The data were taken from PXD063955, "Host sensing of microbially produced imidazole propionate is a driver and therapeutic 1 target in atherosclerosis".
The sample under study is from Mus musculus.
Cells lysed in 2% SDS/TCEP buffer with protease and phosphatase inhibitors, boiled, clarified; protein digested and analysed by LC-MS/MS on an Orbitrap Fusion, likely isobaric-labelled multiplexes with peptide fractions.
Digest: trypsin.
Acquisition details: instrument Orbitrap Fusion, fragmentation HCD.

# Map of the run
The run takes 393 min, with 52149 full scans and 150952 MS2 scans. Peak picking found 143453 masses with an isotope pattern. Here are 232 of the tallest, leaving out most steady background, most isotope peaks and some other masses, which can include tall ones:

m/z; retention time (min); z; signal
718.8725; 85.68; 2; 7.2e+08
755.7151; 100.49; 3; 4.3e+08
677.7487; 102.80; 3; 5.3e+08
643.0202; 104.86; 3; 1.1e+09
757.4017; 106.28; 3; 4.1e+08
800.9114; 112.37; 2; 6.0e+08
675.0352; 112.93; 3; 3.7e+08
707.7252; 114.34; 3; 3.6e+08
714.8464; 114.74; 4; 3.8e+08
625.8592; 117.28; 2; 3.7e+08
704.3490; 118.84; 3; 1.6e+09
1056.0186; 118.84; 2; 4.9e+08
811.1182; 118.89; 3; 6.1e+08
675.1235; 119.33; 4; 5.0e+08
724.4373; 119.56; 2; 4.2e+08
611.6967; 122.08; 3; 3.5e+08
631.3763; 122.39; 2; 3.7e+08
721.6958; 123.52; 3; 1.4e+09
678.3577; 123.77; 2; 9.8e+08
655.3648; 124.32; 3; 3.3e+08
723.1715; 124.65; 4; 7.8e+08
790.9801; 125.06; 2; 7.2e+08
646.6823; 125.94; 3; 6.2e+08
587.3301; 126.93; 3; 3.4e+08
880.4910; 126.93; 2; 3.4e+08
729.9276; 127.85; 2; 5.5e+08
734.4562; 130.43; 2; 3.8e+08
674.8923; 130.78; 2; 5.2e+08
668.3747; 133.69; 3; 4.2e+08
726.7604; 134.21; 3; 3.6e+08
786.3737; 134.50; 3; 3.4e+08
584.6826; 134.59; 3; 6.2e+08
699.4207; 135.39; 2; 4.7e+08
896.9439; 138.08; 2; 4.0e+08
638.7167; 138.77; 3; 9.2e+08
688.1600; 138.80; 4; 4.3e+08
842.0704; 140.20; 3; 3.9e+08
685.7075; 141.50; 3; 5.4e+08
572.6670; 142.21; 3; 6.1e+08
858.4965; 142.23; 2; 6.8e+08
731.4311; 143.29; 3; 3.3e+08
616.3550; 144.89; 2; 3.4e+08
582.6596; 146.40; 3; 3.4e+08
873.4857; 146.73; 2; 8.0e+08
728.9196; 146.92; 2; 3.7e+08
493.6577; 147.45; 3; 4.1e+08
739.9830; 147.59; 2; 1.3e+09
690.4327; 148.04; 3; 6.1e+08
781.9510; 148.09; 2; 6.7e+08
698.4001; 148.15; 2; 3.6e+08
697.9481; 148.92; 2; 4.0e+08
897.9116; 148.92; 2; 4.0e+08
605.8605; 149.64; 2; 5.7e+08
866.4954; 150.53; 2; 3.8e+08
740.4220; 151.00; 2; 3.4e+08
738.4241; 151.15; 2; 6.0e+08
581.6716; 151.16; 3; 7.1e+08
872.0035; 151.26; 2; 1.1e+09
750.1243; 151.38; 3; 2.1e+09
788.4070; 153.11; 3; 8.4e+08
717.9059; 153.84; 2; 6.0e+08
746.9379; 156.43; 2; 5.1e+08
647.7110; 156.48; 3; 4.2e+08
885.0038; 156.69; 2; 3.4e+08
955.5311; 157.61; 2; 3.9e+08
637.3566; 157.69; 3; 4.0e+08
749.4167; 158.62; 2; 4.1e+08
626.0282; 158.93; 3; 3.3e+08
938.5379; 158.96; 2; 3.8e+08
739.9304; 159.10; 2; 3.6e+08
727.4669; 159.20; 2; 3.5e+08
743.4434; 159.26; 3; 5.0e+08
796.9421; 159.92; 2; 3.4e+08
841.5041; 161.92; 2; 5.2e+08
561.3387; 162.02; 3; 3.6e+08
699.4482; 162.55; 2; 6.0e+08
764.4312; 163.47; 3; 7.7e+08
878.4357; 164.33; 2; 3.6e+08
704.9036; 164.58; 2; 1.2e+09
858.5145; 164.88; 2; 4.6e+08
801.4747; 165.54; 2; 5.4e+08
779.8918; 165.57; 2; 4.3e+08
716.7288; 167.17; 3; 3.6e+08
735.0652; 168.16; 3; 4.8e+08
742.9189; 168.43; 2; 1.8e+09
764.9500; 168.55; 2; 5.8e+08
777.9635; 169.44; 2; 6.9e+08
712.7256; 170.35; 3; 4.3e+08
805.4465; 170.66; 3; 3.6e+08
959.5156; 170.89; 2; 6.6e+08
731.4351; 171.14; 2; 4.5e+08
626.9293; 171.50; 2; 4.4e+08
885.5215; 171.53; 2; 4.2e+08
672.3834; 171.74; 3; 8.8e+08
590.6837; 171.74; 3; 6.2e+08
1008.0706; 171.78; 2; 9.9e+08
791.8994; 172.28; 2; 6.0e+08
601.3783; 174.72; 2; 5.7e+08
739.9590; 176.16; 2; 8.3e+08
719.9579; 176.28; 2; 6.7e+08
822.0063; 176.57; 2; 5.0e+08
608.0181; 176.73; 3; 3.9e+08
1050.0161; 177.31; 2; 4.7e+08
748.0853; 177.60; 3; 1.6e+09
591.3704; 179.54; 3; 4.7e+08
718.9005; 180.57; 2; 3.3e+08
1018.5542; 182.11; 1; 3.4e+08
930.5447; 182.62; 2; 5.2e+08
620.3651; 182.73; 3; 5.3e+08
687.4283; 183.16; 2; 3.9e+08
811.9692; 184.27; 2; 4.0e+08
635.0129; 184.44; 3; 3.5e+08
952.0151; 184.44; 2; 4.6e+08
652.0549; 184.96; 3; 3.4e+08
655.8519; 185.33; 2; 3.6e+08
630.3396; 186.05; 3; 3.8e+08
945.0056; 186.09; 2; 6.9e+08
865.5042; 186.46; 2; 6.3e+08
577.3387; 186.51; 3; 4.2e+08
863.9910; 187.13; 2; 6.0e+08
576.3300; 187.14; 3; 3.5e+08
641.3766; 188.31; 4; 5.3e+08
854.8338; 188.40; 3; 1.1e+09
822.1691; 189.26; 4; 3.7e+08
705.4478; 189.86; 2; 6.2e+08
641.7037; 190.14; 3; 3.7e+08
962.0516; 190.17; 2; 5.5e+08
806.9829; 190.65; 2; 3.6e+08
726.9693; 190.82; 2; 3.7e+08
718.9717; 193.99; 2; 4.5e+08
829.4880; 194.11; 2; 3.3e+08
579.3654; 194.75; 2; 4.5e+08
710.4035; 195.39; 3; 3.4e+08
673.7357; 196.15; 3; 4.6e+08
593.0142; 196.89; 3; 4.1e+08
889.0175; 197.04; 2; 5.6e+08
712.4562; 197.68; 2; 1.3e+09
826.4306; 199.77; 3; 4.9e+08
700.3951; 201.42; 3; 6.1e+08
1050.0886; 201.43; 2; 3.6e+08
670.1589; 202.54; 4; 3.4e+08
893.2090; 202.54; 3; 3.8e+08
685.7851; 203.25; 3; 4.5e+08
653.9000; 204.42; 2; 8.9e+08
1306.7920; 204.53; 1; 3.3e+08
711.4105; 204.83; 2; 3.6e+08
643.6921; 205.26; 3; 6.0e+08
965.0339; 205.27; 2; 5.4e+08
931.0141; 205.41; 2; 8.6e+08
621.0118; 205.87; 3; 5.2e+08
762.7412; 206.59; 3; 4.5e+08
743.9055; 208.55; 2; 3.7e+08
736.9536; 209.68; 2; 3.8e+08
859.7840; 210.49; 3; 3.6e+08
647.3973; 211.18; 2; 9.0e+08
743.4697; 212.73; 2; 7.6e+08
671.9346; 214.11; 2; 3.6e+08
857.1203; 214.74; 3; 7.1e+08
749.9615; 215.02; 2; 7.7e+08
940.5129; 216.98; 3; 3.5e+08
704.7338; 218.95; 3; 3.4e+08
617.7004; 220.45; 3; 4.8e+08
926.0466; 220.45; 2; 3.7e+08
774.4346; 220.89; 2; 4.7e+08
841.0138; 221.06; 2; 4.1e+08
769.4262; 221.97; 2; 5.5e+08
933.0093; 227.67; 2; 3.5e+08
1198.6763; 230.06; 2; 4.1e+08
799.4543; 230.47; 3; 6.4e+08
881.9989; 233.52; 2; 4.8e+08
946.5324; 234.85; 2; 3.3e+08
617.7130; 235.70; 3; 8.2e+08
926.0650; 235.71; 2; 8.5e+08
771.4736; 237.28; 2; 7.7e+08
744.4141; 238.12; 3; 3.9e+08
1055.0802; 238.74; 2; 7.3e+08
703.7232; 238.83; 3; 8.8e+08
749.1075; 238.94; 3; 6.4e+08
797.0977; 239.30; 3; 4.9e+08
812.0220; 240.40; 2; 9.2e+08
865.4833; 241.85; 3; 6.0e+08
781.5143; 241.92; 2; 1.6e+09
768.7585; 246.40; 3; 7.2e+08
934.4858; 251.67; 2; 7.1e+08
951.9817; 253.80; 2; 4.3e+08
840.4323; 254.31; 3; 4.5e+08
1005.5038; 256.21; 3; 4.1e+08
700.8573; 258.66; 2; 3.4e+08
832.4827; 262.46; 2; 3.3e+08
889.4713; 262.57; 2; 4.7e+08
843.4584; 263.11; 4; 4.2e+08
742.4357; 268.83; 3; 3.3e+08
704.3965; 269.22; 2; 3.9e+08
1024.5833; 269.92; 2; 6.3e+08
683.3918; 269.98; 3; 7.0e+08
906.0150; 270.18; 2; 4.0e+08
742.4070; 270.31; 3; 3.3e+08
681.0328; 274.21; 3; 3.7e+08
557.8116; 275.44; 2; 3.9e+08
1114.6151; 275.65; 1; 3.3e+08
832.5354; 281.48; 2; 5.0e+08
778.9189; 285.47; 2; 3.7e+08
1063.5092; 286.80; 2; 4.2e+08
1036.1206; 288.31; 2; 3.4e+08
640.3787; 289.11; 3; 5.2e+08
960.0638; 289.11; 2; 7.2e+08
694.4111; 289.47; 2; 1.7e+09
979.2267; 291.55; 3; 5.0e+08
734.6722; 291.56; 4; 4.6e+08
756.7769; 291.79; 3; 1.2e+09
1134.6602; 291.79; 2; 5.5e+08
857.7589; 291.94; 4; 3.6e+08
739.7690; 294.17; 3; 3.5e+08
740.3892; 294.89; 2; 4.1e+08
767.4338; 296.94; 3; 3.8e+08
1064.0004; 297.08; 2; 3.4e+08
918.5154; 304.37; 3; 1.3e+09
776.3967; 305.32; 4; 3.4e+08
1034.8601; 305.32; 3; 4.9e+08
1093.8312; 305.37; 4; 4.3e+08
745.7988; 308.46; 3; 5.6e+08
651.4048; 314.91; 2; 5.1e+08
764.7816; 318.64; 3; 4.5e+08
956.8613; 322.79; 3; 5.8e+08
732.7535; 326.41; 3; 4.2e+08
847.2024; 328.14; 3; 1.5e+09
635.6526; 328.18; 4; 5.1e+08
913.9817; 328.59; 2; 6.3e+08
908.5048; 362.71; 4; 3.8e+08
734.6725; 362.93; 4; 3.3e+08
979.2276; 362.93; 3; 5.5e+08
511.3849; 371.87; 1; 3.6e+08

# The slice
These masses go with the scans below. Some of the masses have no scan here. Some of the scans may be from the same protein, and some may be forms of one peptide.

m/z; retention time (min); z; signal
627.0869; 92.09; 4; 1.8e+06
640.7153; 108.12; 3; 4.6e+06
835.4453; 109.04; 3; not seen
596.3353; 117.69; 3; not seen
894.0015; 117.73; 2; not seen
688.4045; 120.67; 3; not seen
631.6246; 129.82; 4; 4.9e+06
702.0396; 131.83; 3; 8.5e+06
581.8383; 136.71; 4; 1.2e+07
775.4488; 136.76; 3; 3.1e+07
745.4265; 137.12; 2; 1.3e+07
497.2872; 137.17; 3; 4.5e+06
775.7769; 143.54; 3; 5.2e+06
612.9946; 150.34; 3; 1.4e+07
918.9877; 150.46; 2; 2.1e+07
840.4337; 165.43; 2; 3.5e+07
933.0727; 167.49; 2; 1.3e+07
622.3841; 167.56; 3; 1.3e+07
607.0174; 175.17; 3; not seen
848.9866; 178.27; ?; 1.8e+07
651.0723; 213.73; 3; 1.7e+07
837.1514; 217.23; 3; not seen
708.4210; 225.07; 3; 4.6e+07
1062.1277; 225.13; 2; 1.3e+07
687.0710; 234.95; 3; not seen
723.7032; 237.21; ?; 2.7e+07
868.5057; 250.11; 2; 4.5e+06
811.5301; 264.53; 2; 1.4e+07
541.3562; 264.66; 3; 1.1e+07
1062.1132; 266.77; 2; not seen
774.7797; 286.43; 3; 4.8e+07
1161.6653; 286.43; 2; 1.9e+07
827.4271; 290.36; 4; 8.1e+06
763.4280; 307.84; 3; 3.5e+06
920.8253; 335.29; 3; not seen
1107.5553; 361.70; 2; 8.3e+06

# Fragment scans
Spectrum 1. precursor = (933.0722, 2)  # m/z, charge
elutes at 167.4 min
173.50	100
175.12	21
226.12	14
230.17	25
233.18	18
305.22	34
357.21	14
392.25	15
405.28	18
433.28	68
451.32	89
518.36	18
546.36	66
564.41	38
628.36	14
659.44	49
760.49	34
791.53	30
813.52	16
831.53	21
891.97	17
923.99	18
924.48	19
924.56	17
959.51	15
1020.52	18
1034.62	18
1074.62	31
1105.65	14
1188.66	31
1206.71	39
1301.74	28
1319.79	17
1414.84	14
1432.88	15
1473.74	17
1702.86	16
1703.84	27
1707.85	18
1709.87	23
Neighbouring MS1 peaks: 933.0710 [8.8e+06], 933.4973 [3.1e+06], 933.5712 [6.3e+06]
Best candidate: (+304.21)-QIITAQDNIIK(+304.21)
Confidence in the match: confident
Alternative assignments: -
Source protein: Structural maintenance of chromosomes protein 2 (Smc2, Q8CG48)
Ions assigned:
mz,ion
451.32,y1
564.41,y2
791.53,y4
1034.62,y6
1105.65,y7
1206.71,y8
1319.79,y9
1432.88,y10
433.28,b1
546.36,b2
659.44,b3
760.49,b4
831.53,b5
1074.62,b7
1188.66,b8
1301.74,b9
1414.84,b10
813.52,b5-H2O
405.28,a1
518.36,a2
924.56,precursor-NH3++
305.22,cleaved tag

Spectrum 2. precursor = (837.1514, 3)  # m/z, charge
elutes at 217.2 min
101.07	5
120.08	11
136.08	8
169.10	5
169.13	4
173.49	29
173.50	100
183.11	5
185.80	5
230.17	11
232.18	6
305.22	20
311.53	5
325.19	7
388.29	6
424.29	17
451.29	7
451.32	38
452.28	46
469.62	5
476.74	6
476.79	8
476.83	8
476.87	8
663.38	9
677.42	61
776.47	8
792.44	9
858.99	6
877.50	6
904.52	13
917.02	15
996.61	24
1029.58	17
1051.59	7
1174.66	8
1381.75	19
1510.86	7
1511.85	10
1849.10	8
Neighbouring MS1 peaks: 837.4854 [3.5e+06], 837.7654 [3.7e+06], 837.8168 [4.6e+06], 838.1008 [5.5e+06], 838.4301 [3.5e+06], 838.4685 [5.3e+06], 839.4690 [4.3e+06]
Best candidate: (+304.21)-FPNLQFAYK(+304.21)DPEK(+304.21)
Confidence in the match: confident
Alternative assignments: -
Source protein: Structural maintenance of chromosomes protein 2 (Smc2, Q8CG48)
Ions assigned:
mz,ion
451.32,y1
677.42,y3
792.44,y4
1029.58,y12++
452.28,b1
663.38,b3
776.47,b4
904.52,b5
1051.59,b6
917.02,b10++
858.99,y9-NH3++
424.29,a1
325.19,PNL internal
101.07,immonium Q
120.08,immonium F
136.08,immonium Y
305.22,cleaved tag

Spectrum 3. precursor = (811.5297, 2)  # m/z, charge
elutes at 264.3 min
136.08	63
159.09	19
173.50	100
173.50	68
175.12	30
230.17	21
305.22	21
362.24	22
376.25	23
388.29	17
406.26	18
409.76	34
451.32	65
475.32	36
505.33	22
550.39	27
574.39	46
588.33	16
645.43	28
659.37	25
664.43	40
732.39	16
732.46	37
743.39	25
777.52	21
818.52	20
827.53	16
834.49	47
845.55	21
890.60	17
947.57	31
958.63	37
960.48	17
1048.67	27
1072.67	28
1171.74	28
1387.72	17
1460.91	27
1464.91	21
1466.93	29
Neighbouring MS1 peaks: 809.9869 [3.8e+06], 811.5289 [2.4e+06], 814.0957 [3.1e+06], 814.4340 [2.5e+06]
Best candidate: (+304.21)-GLVASLINVK(+304.21)
Confidence in the match: confident
Alternative assignments: -
Source protein: Structural maintenance of chromosomes protein 2 (Smc2, Q8CG48)
Ions assigned:
mz,ion
451.32,y1
550.39,y2
664.43,y3
777.52,y4
890.60,y5
1048.67,y7
362.24,b1
475.32,b2
574.39,b3
645.43,b4
732.46,b5
845.55,b6
958.63,b7
1072.67,b8
1171.74,b9
827.53,b6-H2O
305.22,cleaved tag

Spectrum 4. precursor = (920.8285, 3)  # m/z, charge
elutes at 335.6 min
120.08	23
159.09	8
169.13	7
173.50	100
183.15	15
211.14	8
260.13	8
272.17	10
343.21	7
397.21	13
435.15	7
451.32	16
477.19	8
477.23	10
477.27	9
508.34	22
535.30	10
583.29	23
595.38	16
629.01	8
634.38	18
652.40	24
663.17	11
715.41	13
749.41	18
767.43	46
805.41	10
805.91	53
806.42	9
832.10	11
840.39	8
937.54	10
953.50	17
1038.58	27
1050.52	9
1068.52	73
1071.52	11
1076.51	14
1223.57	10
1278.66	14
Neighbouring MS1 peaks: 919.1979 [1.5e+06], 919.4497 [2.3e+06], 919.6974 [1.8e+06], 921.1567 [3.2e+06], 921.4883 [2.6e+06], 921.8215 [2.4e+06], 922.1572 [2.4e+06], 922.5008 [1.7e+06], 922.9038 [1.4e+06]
Best candidate: (+304.21)-TEVN(+0.98)GFDPLFNAITGLNGSGK(+304.21)
Confidence in the match: confident
Alternative assignments: -
Source protein: Structural maintenance of chromosomes protein 2 (Smc2, Q8CG48)
Ions assigned:
mz,ion
451.32,y1
508.34,y2
595.38,y3
652.40,y4
535.30,b2
634.38,b3
749.41,b4
806.42,b5
953.50,b6
1068.52,b7
1278.66,b9
1050.52,b7-H2O
435.15,N(+0.98)GFD internal
120.08,immonium F

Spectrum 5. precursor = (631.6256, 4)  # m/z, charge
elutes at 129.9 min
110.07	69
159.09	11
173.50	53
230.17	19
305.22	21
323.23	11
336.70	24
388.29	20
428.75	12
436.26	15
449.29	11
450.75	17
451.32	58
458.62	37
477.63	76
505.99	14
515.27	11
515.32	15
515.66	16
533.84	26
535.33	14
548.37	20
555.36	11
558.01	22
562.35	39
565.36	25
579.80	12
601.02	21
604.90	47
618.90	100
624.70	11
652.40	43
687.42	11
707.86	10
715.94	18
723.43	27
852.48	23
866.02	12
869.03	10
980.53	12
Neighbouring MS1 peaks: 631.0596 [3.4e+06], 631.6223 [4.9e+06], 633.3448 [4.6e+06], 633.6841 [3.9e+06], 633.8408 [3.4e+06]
Best candidate: (+304.21)-K(+304.21)ITDGLHGLQEASNK(+304.21)
Confidence in the match: confident
Alternative assignments: -
Source protein: Structural maintenance of chromosomes protein 2 (Smc2, Q8CG48)
Ions assigned:
mz,ion
451.32,y1
565.36,y2
652.40,y3
723.43,y4
852.48,y5
980.53,y6
533.84,b4++
562.35,b5++
618.90,b6++
687.42,b7++
458.62,b7+++
715.94,b8++
477.63,b8+++
515.32,b9+++
558.01,b10+++
601.02,b11+++
624.70,b12+++
110.07,immonium H
305.22,cleaved tag
515.66,b9+++ isotope

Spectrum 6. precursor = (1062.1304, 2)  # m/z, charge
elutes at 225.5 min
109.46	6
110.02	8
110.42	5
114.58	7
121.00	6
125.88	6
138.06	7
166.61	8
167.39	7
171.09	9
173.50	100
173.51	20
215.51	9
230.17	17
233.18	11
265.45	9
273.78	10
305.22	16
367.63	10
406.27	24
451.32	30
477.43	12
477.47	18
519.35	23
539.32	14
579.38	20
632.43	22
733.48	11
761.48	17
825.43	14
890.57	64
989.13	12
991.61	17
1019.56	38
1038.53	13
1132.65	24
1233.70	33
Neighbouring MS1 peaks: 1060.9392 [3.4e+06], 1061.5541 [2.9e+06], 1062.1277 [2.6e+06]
Best candidate: (+304.21)-TILEEEITPTIQK(+304.21)
Confidence in the match: confident
Alternative assignments: -
Source protein: Structural maintenance of chromosomes protein 2 (Smc2, Q8CG48)
Ions assigned:
mz,ion
451.32,y1
579.38,y2
890.57,y5
991.61,y6
406.27,b1
519.35,b2
632.43,b3
761.48,b4
1019.56,b6
1132.65,b7
1233.70,b8
733.48,a4
305.22,cleaved tag

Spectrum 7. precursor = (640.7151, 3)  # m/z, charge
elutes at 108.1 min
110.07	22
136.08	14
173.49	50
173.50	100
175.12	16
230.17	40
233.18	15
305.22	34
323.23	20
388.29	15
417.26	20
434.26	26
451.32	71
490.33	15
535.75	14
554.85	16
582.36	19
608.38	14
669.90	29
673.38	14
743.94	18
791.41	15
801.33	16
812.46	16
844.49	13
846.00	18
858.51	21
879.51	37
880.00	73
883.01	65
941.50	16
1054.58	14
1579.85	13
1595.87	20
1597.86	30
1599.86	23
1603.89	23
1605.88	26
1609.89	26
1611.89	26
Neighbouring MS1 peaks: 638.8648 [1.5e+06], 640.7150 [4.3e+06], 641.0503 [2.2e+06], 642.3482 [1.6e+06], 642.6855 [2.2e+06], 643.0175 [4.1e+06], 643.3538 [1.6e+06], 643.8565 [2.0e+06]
Best candidate: (+304.21)-EK(+304.21)LETEMK(+304.21)
Confidence in the match: confident
Alternative assignments: -
Source protein: Structural maintenance of chromosomes protein 2 (Smc2, Q8CG48)
Ions assigned:
mz,ion
451.32,y1
582.36,y2
812.46,y4
941.50,y5
1054.58,y6
743.94,y7++
434.26,b1
490.33,b3++
554.85,b4++
669.90,b6++
305.22,cleaved tag

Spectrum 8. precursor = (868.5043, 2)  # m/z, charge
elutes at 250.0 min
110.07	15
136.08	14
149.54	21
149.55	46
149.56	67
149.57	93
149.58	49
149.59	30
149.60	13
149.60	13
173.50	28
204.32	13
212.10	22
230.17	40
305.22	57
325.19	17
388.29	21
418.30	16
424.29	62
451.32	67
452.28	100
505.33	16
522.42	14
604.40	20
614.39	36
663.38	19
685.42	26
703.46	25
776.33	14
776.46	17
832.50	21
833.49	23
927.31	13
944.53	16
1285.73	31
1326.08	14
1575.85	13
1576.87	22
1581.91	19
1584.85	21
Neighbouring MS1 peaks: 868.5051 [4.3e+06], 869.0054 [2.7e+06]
Against scan 2, the neutral mass is about 773.44 Da lighter. Shared peaks include scan 2's b1, b3, b4 and y1.
Best candidate: (+304.21)-FPNLQFAYK(+304.21)
Confidence in the match: confident
Alternative assignments: -
Source protein: Structural maintenance of chromosomes protein 2 (Smc2, Q8CG48)
Ions assigned:
mz,ion
451.32,y1
614.39,y2
685.42,y3
832.50,y4
452.28,b1
663.38,b3
776.46,b4
424.29,a1
325.19,PNL internal
136.08,immonium Y
305.22,cleaved tag

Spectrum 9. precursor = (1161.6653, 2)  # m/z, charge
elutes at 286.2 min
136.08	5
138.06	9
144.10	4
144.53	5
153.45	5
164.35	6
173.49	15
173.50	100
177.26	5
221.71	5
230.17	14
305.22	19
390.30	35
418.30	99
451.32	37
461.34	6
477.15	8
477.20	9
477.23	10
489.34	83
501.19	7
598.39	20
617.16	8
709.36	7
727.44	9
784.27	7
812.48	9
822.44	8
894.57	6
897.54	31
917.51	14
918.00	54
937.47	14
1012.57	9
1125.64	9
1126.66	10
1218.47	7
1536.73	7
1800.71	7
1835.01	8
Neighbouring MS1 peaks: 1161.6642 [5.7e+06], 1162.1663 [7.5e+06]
Best candidate: (+304.21)-LAPPEGQTVLDGLEFK(+304.21)
Confidence in the match: confident
Alternative assignments: -
Source protein: Structural maintenance of chromosomes protein 2 (Smc2, Q8CG48)
Ions assigned:
mz,ion
451.32,y1
598.39,y2
727.44,y3
897.54,y5
1012.57,y6
1125.64,y7
917.51,y14++
418.30,b1
489.34,b2
812.48,b5
390.30,a1
461.34,a2
305.22,cleaved tag

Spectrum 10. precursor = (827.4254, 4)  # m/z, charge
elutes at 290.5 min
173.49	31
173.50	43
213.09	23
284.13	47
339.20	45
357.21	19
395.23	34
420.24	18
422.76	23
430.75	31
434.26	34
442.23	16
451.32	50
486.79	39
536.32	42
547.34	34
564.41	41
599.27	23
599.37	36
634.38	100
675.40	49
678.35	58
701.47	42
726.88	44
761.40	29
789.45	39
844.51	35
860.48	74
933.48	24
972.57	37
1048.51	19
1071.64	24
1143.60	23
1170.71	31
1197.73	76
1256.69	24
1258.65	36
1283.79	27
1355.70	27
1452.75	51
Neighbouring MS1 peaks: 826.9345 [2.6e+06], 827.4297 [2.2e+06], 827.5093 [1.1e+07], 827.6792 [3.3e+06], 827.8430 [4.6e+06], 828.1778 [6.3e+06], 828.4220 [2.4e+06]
Best candidate: (+304.21)-ELQNAPDAIPESGVEPPPLDTAWVEATR
Confidence in the match: probable
Alternative assignments: -
Source protein: COP9 signalosome complex subunit 1 (Gps1, Q99LD4)
Ions assigned:
mz,ion
761.40,y6
933.48,y8
1048.51,y9
1258.65,y11
1355.70,y12
678.35,y12++
1452.75,y13
726.88,y13++
434.26,b1
547.34,b2
675.40,b3
789.45,b4
860.48,b5
1143.60,b8
1256.69,b9
284.13,APD internal
599.27,PESGVE internal
Likely interfering peptide: (+304.21)-DITPLQVVLPNTALHLK(+304.21) (3+), giving y1 451.32, y2 564.41, b3 634.38, y3 701.47, b5 844.51, b6 972.57, b7 1071.64, b8 1170.71, y8 1197.73, b9 1283.79

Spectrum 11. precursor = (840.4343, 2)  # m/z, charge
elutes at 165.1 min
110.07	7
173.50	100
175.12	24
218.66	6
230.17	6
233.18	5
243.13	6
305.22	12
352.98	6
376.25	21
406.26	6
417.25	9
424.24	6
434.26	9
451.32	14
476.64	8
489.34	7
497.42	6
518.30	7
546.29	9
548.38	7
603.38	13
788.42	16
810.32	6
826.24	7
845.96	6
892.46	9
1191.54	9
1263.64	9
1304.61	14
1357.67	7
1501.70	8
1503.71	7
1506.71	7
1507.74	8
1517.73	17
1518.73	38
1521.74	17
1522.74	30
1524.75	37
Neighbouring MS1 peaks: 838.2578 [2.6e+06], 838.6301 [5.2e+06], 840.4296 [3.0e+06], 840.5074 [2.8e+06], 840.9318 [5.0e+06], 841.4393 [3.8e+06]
Best candidate: (+304.21)-ALNC(+57.02)EIEELER
Confidence in the match: confident
Alternative assignments: -
Source protein: Structural maintenance of chromosomes protein 2 (Smc2, Q8CG48)
Ions assigned:
mz,ion
175.12,y1
417.25,y3
546.29,y4
788.42,y6
1191.54,y9
1304.61,y10
376.25,b1
489.34,b2
603.38,b3
892.46,b5
1263.64,b8
305.22,cleaved tag

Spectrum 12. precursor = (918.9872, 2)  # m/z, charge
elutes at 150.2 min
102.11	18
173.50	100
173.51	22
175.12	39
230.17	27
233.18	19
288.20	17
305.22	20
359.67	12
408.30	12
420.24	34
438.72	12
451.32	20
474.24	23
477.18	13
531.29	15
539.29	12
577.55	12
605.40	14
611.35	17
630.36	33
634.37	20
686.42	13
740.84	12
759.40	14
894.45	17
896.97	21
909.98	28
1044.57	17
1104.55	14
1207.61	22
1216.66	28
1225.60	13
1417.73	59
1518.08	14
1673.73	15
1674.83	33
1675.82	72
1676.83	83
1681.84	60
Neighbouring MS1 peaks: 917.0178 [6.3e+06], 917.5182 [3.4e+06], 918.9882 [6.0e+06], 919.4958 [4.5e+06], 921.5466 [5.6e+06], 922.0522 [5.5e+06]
Best candidate: (+304.21)-DNSTATALEVVAGER
Confidence in the match: confident
Alternative assignments: -
Source protein: Structural maintenance of chromosomes protein 2 (Smc2, Q8CG48)
Ions assigned:
mz,ion
175.12,y1
531.29,y5
630.36,y6
759.40,y7
1044.57,y10
1216.66,y12
1417.73,y14
420.24,b1
894.45,b6
1207.61,b9
909.98,precursor-H2O++
305.22,cleaved tag

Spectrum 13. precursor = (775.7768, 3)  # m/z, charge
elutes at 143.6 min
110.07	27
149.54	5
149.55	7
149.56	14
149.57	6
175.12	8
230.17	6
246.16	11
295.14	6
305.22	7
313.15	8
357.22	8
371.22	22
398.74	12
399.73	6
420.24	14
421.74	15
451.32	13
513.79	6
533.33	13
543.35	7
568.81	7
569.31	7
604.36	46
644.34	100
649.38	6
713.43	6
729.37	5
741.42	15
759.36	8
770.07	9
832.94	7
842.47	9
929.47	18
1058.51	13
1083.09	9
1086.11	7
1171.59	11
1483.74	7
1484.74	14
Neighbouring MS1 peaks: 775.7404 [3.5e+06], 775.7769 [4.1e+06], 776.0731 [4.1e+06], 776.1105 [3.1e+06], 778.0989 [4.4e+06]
Best candidate: (+304.21)-ASVSITFDN(+0.98)SDK(+304.21)K(+304.21)
Confidence in the match: possible
Alternative assignments: -
Source protein: Structural maintenance of chromosomes protein 2 (Smc2, Q8CG48), if the peptide is right
Ions assigned:
mz,ion
451.32,y1
543.35,y4++
649.38,b4
305.22,cleaved tag

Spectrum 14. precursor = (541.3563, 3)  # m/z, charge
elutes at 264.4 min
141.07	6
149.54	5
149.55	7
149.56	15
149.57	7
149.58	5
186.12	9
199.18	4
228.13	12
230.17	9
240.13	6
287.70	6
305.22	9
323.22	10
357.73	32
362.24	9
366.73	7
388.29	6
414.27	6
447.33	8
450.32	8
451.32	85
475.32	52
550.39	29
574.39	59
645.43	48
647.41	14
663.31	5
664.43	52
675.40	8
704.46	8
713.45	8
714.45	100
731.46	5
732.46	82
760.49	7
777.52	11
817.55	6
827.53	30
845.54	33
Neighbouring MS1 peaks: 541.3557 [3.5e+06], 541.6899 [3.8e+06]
The same neutral mass as scan 3, at another charge and at about the same time. Recurring here: scan 3's b3, b4, b5, b6, y1, y2, y3 and y4.
Best candidate: (+304.21)-GLVASLINVK(+304.21)
Confidence in the match: confident
Alternative assignments: -
Source protein: Structural maintenance of chromosomes protein 2 (Smc2, Q8CG48)
Ions assigned:
mz,ion
451.32,y1
550.39,y2
664.43,y3
777.52,y4
362.24,b1
475.32,b2
574.39,b3
645.43,b4
732.46,b5
845.54,b6
647.41,y3-NH3
760.49,y4-NH3
714.45,b5-H2O
827.53,b6-H2O
447.33,a2
704.46,a5
817.55,a6
228.13,IN internal
305.22,cleaved tag

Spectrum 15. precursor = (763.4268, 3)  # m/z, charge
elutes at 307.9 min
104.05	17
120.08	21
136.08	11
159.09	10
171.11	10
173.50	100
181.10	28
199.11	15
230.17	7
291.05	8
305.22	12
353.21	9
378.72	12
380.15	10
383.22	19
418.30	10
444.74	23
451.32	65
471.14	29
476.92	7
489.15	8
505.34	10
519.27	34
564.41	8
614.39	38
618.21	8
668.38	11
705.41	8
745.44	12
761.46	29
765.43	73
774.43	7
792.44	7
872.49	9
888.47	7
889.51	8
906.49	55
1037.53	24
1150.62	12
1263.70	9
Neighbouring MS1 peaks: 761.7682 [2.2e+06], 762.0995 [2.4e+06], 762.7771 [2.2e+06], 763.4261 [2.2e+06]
Best candidate: (+304.21)-IADTSNMLLFIPGC(+57.02)K(+304.21)
Confidence in the match: confident
Alternative assignments: -
Source protein: Sister chromatid cohesion protein DCC1 (DSCC1, Q14AI0)
Ions assigned:
mz,ion
451.32,y1
668.38,y3
765.43,y4
383.22,y4++
418.30,b1
705.41,b4
792.44,b5
906.49,b6
1037.53,b7
1150.62,b8
1263.70,b9
774.43,b5-H2O
888.47,b6-H2O
104.05,immonium M
120.08,immonium F
305.22,cleaved tag

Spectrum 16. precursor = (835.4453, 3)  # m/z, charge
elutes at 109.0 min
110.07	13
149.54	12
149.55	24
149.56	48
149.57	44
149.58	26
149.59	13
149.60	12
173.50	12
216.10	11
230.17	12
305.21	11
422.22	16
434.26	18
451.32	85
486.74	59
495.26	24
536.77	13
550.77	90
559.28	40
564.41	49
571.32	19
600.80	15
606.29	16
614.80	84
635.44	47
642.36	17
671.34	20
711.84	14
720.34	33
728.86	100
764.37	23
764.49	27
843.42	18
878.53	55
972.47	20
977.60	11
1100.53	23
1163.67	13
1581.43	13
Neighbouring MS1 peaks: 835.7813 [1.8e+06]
Best candidate: (+304.21)-EHASNEQQLDAVNEAIK(+304.21)
Confidence in the match: confident
Alternative assignments: -
Source protein: Structural maintenance of chromosomes protein 2 (Smc2, Q8CG48)
Ions assigned:
mz,ion
451.32,y1
564.41,y2
635.44,y3
764.49,y4
878.53,y5
977.60,y6
1163.67,y8
434.26,b1
571.32,b2
642.36,b3
843.42,b5
422.22,b5++
972.47,b6
486.74,b6++
1100.53,b7
550.77,b7++
614.80,b8++
671.34,b9++
728.86,b10++
764.37,b11++
606.29,b8-NH3++
720.34,b10-NH3++
110.07,immonium H
305.21,cleaved tag

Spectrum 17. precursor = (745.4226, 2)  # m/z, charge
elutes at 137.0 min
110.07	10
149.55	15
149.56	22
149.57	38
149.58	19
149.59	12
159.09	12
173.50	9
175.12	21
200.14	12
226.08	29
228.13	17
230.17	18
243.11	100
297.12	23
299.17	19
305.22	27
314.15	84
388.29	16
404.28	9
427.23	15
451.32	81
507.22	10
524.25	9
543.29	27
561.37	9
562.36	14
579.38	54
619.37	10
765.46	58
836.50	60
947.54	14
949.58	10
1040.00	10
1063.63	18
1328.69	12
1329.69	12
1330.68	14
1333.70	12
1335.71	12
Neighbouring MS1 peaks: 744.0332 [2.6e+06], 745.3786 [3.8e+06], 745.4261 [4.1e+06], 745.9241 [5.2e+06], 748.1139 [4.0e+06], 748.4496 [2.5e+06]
Best candidate: NQALNIAWQK(+304.21)
Confidence in the match: confident
Alternative assignments: -
Source protein: Structural maintenance of chromosomes protein 2 (Smc2, Q8CG48)
Ions assigned:
mz,ion
451.32,y1
579.38,y2
765.46,y3
836.50,y4
949.58,y5
1063.63,y6
243.11,b2
314.15,b3
427.23,b4
561.37,y2-H2O
562.36,y2-NH3
226.08,b2-NH3
297.12,b3-NH3
524.25,b5-NH3
200.14,LN-CO internal
228.13,LN internal
299.17,ALN internal
159.09,immonium W
305.22,cleaved tag

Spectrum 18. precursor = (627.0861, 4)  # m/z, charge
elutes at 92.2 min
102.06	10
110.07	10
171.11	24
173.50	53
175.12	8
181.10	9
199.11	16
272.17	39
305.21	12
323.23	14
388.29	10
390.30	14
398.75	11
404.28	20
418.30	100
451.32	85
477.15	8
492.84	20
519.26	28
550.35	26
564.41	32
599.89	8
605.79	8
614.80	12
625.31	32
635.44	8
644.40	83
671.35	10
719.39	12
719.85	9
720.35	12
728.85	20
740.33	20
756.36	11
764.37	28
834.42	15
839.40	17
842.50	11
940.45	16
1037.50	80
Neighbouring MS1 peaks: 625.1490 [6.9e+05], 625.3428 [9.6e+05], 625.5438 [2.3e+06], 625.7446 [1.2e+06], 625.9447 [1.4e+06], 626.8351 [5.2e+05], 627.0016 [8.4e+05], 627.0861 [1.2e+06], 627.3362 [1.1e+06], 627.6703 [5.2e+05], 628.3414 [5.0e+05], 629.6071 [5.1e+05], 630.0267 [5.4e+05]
Best candidate: (+304.21)-EHASNEQQLDAVNEAIK(+304.21) selected as M+1
Confidence in the match: likely
Alternative assignments: (+304.21)-EHASNEQQLDAVN(+0.98)EAIK(+304.21), unlikely
The 1 Da shift has two readings: isotope or deamidation.
Source protein: Structural maintenance of chromosomes protein 2 (Smc2, Q8CG48)
Ions assigned, assuming the first:
mz,ion
451.32,y1
564.41,y2
635.44,y3
614.80,b8++
671.35,b9++
728.85,b10++
764.37,b11++
605.79,b8-H2O++
719.85,b10-H2O++
720.35,b10-NH3++
102.06,immonium E
110.07,immonium H
305.21,cleaved tag

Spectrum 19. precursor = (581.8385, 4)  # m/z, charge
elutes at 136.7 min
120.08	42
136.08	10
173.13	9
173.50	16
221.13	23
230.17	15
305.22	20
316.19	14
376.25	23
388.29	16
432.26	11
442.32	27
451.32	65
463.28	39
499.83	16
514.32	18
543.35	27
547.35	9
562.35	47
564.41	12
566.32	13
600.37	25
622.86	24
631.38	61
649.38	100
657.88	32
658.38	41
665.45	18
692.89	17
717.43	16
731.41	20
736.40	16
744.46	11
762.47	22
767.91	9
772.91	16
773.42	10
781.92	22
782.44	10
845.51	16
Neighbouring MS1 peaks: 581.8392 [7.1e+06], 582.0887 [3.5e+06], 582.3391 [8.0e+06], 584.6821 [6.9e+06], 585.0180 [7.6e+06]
Best candidate: (+304.21)-ASVSITFDNSDK(+304.21)K(+304.21)
Confidence in the match: confident
Alternative assignments: -
Source protein: Structural maintenance of chromosomes protein 2 (Smc2, Q8CG48)
Ions assigned:
mz,ion
451.32,y1
442.32,y2++
499.83,y3++
543.35,y4++
600.37,y5++
657.88,y6++
731.41,y7++
376.25,b1
463.28,b2
562.35,b3
649.38,b4
762.47,b5
773.42,y8-NH3++
631.38,b4-H2O
744.46,b5-H2O
845.51,b6-H2O
120.08,immonium F
305.22,cleaved tag
658.38,y6++ isotope

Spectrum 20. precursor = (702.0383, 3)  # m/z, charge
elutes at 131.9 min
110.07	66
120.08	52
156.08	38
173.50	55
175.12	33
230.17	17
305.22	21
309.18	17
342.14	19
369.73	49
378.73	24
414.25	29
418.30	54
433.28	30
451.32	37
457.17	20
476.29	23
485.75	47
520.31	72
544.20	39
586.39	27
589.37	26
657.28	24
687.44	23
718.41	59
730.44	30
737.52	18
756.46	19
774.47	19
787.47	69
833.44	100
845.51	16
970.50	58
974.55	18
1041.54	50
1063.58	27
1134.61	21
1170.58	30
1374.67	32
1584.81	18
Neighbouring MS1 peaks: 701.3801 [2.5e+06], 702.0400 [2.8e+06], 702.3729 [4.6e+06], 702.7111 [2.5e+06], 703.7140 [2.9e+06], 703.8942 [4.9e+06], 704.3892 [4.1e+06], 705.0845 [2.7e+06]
Best candidate: (+304.21)-QSPLGFEAHDEITVTR
Confidence in the match: confident
Alternative assignments: -
Source protein: Structural maintenance of chromosomes protein 2 (Smc2, Q8CG48)
Ions assigned:
mz,ion
175.12,y1
476.29,y4
589.37,y5
718.41,y6
833.44,y7
970.50,y8
485.75,y8++
1041.54,y9
1170.58,y10
1374.67,y12
1584.81,y14
433.28,b1
520.31,b2
730.44,b4
787.47,b5
1063.58,b7
1134.61,b8
110.07,immonium H
120.08,immonium F
305.22,cleaved tag
Likely interfering peptide: (+304.21)-LPATSAESESAVISDGEH (3+), giving y1 156.08, y3 342.14, y4 457.17, y5 544.20, b3 586.39, y6 657.28, b4 687.44, b5 774.47, b6 845.51, b7 974.55

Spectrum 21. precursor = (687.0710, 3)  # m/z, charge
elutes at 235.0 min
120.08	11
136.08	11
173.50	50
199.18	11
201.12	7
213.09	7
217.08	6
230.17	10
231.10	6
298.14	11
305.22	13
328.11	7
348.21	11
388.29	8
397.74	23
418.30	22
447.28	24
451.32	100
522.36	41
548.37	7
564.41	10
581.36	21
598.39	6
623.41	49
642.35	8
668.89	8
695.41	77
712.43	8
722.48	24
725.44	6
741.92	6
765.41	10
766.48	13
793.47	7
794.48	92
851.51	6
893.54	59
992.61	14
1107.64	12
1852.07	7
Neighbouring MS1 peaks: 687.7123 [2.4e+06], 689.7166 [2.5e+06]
Best candidate: (+304.21)-LYNVVVDTEVTAK(+304.21)
Confidence in the match: confident
Alternative assignments: -
Source protein: Structural maintenance of chromosomes protein 2 (Smc2, Q8CG48)
Ions assigned:
mz,ion
451.32,y1
522.36,y2
623.41,y3
722.48,y4
851.51,y5
418.30,b1
581.36,b2
695.41,b3
794.48,b4
893.54,b5
992.61,b6
1107.64,b7
766.48,a4
201.12,VT internal
213.09,TE-H2O internal
217.08,DT internal
231.10,TE internal
136.08,immonium Y
305.22,cleaved tag

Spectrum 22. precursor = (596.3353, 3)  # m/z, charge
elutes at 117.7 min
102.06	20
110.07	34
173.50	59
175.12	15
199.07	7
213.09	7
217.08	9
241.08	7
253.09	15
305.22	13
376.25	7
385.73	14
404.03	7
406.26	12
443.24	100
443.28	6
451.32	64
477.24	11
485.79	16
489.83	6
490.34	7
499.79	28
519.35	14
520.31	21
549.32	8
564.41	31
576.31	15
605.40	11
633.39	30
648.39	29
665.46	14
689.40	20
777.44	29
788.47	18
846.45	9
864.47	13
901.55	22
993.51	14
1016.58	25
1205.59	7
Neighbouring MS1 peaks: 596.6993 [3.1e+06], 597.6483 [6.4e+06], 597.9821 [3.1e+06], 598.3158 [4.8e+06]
Best candidate: (+304.21)-TIEESEETLK(+304.21)
Confidence in the match: confident
Alternative assignments: -
Source protein: Structural maintenance of chromosomes protein 2 (Smc2, Q8CG48)
Ions assigned:
mz,ion
451.32,y1
564.41,y2
665.46,y3
406.26,b1
519.35,b2
648.39,b3
777.44,b4
864.47,b5
993.51,b6
846.45,b5-H2O
1205.59,b8-H2O
102.06,immonium E
305.22,cleaved tag
Likely interfering peptide: (+304.21)-SQIHDIVLVGGSTR (3+), giving y1 175.12, y5 477.24, b2 520.31, y6 576.31, b3 633.39, y7 689.40, y8 788.47, y9 901.55, y10 1016.58

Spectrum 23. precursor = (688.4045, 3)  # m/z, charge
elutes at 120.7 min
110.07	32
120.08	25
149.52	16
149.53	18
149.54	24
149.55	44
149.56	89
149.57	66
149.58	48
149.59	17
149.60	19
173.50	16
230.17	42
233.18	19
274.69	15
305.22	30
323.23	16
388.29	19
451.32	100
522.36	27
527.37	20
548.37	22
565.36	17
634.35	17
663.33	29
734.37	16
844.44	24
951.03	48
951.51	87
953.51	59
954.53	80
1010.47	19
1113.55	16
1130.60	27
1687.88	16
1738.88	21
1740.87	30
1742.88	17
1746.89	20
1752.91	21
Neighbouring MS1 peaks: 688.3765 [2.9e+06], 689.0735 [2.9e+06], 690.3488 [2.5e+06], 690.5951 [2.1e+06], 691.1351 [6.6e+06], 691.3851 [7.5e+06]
Best candidate: (+304.21)-DQDAFEAVK(+304.21)K(+304.21)
Confidence in the match: probable
Alternative assignments: -
Source protein: Structural maintenance of chromosomes protein 2 (Smc2, Q8CG48)
Ions assigned:
mz,ion
451.32,y1
527.37,y4++
663.33,b3
734.37,b4
1010.47,b6
120.08,immonium F
305.22,cleaved tag

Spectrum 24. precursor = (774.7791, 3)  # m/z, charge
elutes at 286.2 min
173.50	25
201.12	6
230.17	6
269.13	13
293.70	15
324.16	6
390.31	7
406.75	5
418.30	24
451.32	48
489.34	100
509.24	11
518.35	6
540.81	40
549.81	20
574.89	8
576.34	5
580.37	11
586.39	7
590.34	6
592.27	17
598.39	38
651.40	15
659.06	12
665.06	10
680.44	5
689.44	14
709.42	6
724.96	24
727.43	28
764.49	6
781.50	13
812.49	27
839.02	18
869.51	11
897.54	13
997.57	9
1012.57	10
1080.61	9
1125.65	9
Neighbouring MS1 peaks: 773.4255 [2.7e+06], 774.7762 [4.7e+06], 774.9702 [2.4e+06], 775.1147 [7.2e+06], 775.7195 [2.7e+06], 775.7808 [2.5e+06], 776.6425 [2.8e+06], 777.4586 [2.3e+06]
The same neutral mass as scan 9, in a different charge state and at about the same time. Recurring here: that scan's b2, b5, y1, y2, y3, y5, y6 and y7.
Best candidate: (+304.21)-LAPPEGQTVLDGLEFK(+304.21)
Confidence in the match: confident
Alternative assignments: -
Source protein: Structural maintenance of chromosomes protein 2 (Smc2, Q8CG48)
Ions assigned:
mz,ion
451.32,y1
598.39,y2
727.43,y3
897.54,y5
1012.57,y6
1125.65,y7
418.30,b1
489.34,b2
586.39,b3
812.49,b5
869.51,b6
997.57,b7
709.42,y3-H2O
1080.61,b8-H2O
390.31,a1
201.12,TV internal
324.16,PPE internal
509.24,PPEGQ internal

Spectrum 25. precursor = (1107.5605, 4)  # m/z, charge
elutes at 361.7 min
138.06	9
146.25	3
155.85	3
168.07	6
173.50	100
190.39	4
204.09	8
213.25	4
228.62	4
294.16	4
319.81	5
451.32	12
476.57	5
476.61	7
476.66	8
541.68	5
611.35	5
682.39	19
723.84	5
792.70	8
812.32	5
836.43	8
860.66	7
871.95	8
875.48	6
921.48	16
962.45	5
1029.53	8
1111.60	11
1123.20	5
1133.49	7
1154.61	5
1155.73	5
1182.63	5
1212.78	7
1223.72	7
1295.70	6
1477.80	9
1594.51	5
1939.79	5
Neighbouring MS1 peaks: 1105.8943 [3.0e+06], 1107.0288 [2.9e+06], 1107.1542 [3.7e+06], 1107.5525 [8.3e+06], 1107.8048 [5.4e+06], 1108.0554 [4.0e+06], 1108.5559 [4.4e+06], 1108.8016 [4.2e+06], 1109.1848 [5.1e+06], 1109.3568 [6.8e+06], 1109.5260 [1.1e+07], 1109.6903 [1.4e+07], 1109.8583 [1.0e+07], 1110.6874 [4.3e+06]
Best candidate: (+304.21)-DAEALAAAQQHFNAVSAGLSSNEDGAEATLAGQMIAC(+57.02)K(+304.21) selected as M+1
Confidence in the match: probable
Alternative assignments: (+304.21)-DAEALAAAQQHFNAVSAGLSSN(+0.98)EDGAEATLAGQMIAC(+57.02)K(+304.21), unlikely
The 1 Da shift has two readings: isotope or deamidation.
Source protein: Structural maintenance of chromosomes protein 2 (Smc2, Q8CG48)
Ions assigned, assuming the first:
mz,ion
451.32,y1
611.35,y2
682.39,y3
1111.60,y7
1182.63,y8
875.48,b6
836.43,b13++
871.95,b14++
921.48,b15++

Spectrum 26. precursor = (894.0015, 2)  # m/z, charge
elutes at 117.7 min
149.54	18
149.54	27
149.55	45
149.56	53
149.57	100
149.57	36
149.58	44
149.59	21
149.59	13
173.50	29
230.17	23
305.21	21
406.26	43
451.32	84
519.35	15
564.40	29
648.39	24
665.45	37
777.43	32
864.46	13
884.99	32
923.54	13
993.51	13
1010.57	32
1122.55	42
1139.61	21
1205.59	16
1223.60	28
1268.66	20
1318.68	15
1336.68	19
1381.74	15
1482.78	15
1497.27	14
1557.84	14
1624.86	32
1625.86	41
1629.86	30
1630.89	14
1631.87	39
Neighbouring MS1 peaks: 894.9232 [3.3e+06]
The same neutral mass as scan 22, in a different charge state and at about the same time. Recurring here: scan 22's b2, b3, b4, b5, b6, y1, y2 and y3.
Best candidate: (+304.21)-TIEESEETLK(+304.21)
Confidence in the match: confident
Alternative assignments: -
Source protein: Structural maintenance of chromosomes protein 2 (Smc2, Q8CG48)
Ions assigned:
mz,ion
451.32,y1
564.40,y2
665.45,y3
923.54,y5
1010.57,y6
1139.61,y7
1268.66,y8
1381.74,y9
406.26,b1
519.35,b2
648.39,b3
777.43,b4
864.46,b5
993.51,b6
1122.55,b7
1223.60,b8
1336.68,b9
1205.59,b8-H2O
1318.68,b9-H2O
884.99,precursor-H2O++
305.21,cleaved tag

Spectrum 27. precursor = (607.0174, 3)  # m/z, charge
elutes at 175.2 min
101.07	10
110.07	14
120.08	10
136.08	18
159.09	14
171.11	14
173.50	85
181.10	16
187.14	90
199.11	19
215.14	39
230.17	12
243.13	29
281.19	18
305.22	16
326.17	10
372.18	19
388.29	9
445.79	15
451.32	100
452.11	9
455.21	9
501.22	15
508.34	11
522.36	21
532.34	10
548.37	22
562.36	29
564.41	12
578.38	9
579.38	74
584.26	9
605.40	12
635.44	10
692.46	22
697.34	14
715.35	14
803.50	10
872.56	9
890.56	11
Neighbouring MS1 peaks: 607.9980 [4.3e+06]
Compared with scan 6, the neutral mass is about 304.22 Da lighter. The peaks in common include scan 6's y1, y2 and y5. Shifted by that mass: scan 6's b6 to 715.35.
Best candidate: TILEEEITPTIQK(+304.21)
Confidence in the match: confident
Alternative assignments: -
Source protein: Structural maintenance of chromosomes protein 2 (Smc2, Q8CG48)
Ions assigned:
mz,ion
451.32,y1
579.38,y2
692.46,y3
890.56,y5
445.79,y5++
215.14,b2
715.35,b6
562.36,y2-NH3
872.56,y5-H2O
697.34,b6-H2O
187.14,a2
171.11,TP-CO internal
181.10,TP-H2O internal
199.11,TP internal
243.13,LE internal
372.18,LEE internal
501.22,LEEE internal
101.07,immonium Q
305.22,cleaved tag

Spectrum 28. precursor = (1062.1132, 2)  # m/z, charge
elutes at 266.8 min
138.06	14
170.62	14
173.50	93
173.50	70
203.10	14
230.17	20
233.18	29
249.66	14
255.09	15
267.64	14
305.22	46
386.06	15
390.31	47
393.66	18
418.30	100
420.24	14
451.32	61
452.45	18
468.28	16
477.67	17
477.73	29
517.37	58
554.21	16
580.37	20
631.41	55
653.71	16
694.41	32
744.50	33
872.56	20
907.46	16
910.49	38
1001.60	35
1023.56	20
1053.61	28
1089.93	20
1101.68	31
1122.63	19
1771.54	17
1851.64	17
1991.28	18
Best candidate: (+304.21)-IVNLQEVLSENEK(+304.21)
Confidence in the match: confident
Alternative assignments: -
Source protein: Structural maintenance of chromosomes protein 2 (Smc2, Q8CG48)
Ions assigned:
mz,ion
451.32,y1
580.37,y2
694.41,y3
910.49,y5
1023.56,y6
1122.63,y7
418.30,b1
517.37,b2
631.41,b3
744.50,b4
872.56,b5
1001.60,b6
390.31,a1
1053.61,precursor-NH3++
305.22,cleaved tag

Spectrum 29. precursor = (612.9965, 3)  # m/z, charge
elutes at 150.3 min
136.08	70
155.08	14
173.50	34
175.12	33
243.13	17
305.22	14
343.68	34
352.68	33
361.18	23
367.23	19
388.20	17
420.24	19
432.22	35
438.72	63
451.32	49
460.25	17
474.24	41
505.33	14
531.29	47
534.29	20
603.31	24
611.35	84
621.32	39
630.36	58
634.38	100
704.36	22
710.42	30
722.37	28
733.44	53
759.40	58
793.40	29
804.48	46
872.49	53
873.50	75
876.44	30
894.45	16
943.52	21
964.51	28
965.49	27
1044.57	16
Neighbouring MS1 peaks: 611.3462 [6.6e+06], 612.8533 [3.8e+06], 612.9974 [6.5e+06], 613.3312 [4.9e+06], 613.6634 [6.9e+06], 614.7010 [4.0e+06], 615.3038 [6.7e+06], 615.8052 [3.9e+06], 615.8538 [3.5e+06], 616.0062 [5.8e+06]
Same neutral mass as scan 12, in a different charge state and at about the same time. Shared peaks include that scan's b1, b6, y1, y5, y6, y7 and y10.
Best candidate: (+304.21)-DNSTATALEVVAGER
Confidence in the match: probable
Alternative assignments: -
Source protein: Structural maintenance of chromosomes protein 2 (Smc2, Q8CG48)
Ions assigned:
mz,ion
175.12,y1
361.18,y3
432.22,y4
531.29,y5
630.36,y6
759.40,y7
872.49,y8
943.52,y9
1044.57,y10
420.24,b1
534.29,b2
621.32,b3
722.37,b4
793.40,b5
894.45,b6
965.49,b7
603.31,b3-H2O
704.36,b4-H2O
876.44,b6-H2O
243.13,LE internal
305.22,cleaved tag

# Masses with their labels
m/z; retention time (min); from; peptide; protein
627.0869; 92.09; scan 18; (+304.21)-EHASNEQQLDAVNEAIK(+304.21) selected as M+1 (uncertain); Smc2
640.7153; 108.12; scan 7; (+304.21)-EK(+304.21)LETEMK(+304.21); Smc2
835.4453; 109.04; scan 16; (+304.21)-EHASNEQQLDAVNEAIK(+304.21); Smc2
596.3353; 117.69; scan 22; (+304.21)-TIEESEETLK(+304.21); Smc2
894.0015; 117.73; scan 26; (+304.21)-TIEESEETLK(+304.21); Smc2
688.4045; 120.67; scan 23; (+304.21)-DQDAFEAVK(+304.21)K(+304.21); Smc2
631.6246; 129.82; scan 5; (+304.21)-K(+304.21)ITDGLHGLQEASNK(+304.21); Smc2
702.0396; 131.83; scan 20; (+304.21)-QSPLGFEAHDEITVTR; Smc2
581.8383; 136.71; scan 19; (+304.21)-ASVSITFDNSDK(+304.21)K(+304.21); Smc2
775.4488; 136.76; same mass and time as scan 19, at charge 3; (+304.21)-ASVSITFDNSDK(+304.21)K(+304.21); Smc2
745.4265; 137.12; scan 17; NQALNIAWQK(+304.21); Smc2
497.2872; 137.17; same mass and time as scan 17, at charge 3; NQALNIAWQK(+304.21); Smc2
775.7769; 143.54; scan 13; (+304.21)-ASVSITFDN(+0.98)SDK(+304.21)K(+304.21) (only a guess); Smc2, if the peptide is right
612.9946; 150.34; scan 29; (+304.21)-DNSTATALEVVAGER; Smc2
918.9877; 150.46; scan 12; (+304.21)-DNSTATALEVVAGER; Smc2
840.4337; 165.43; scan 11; (+304.21)-ALNC(+57.02)EIEELER; Smc2
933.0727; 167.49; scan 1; (+304.21)-QIITAQDNIIK(+304.21); Smc2
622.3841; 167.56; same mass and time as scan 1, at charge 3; (+304.21)-QIITAQDNIIK(+304.21); Smc2
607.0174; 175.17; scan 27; TILEEEITPTIQK(+304.21); Smc2
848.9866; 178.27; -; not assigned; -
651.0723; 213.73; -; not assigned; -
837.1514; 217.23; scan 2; (+304.21)-FPNLQFAYK(+304.21)DPEK(+304.21); Smc2
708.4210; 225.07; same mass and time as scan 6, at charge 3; (+304.21)-TILEEEITPTIQK(+304.21); Smc2
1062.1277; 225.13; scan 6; (+304.21)-TILEEEITPTIQK(+304.21); Smc2
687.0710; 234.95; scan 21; (+304.21)-LYNVVVDTEVTAK(+304.21); Smc2
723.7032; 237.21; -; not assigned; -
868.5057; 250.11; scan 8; (+304.21)-FPNLQFAYK(+304.21); Smc2
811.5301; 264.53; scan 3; (+304.21)-GLVASLINVK(+304.21); Smc2
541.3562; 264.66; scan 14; (+304.21)-GLVASLINVK(+304.21); Smc2
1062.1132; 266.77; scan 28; (+304.21)-IVNLQEVLSENEK(+304.21); Smc2
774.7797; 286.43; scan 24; (+304.21)-LAPPEGQTVLDGLEFK(+304.21); Smc2
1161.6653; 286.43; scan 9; (+304.21)-LAPPEGQTVLDGLEFK(+304.21); Smc2
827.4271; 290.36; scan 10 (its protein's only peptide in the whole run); (+304.21)-ELQNAPDAIPESGVEPPPLDTAWVEATR; Gps1 (rests on one peptide)
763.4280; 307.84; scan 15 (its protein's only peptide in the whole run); (+304.21)-IADTSNMLLFIPGC(+57.02)K(+304.21); DSCC1 (rests on one peptide)
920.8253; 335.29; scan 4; (+304.21)-TEVN(+0.98)GFDPLFNAITGLNGSGK(+304.21); Smc2
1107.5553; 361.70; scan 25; (+304.21)-DAEALAAAQQHFNAVSAGLSSNEDGAEATLAGQMIAC(+57.02)K(+304.21) selected as M+1; Smc2

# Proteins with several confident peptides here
- Scans 1, 2, 3, 4, 5, 6, 7, 8, 9, 11, 12, 14, 16, 17, 18, 19, 20, 21, 22, 23, 24, 25, 26, 27, 28 and 29: 20 peptides of Structural maintenance of chromosomes protein 2 (Smc2, Q8CG48). These scans cover residues 18-38, 77-105, 197-209, 260-272, 276-286, 354-406, 447-456, 459-466, 503-515, 524-561, 751-760, 832-848, 880-890, 1027-1036 and 1056-1071 of its 1191 residues. Scan 13 may belong here too.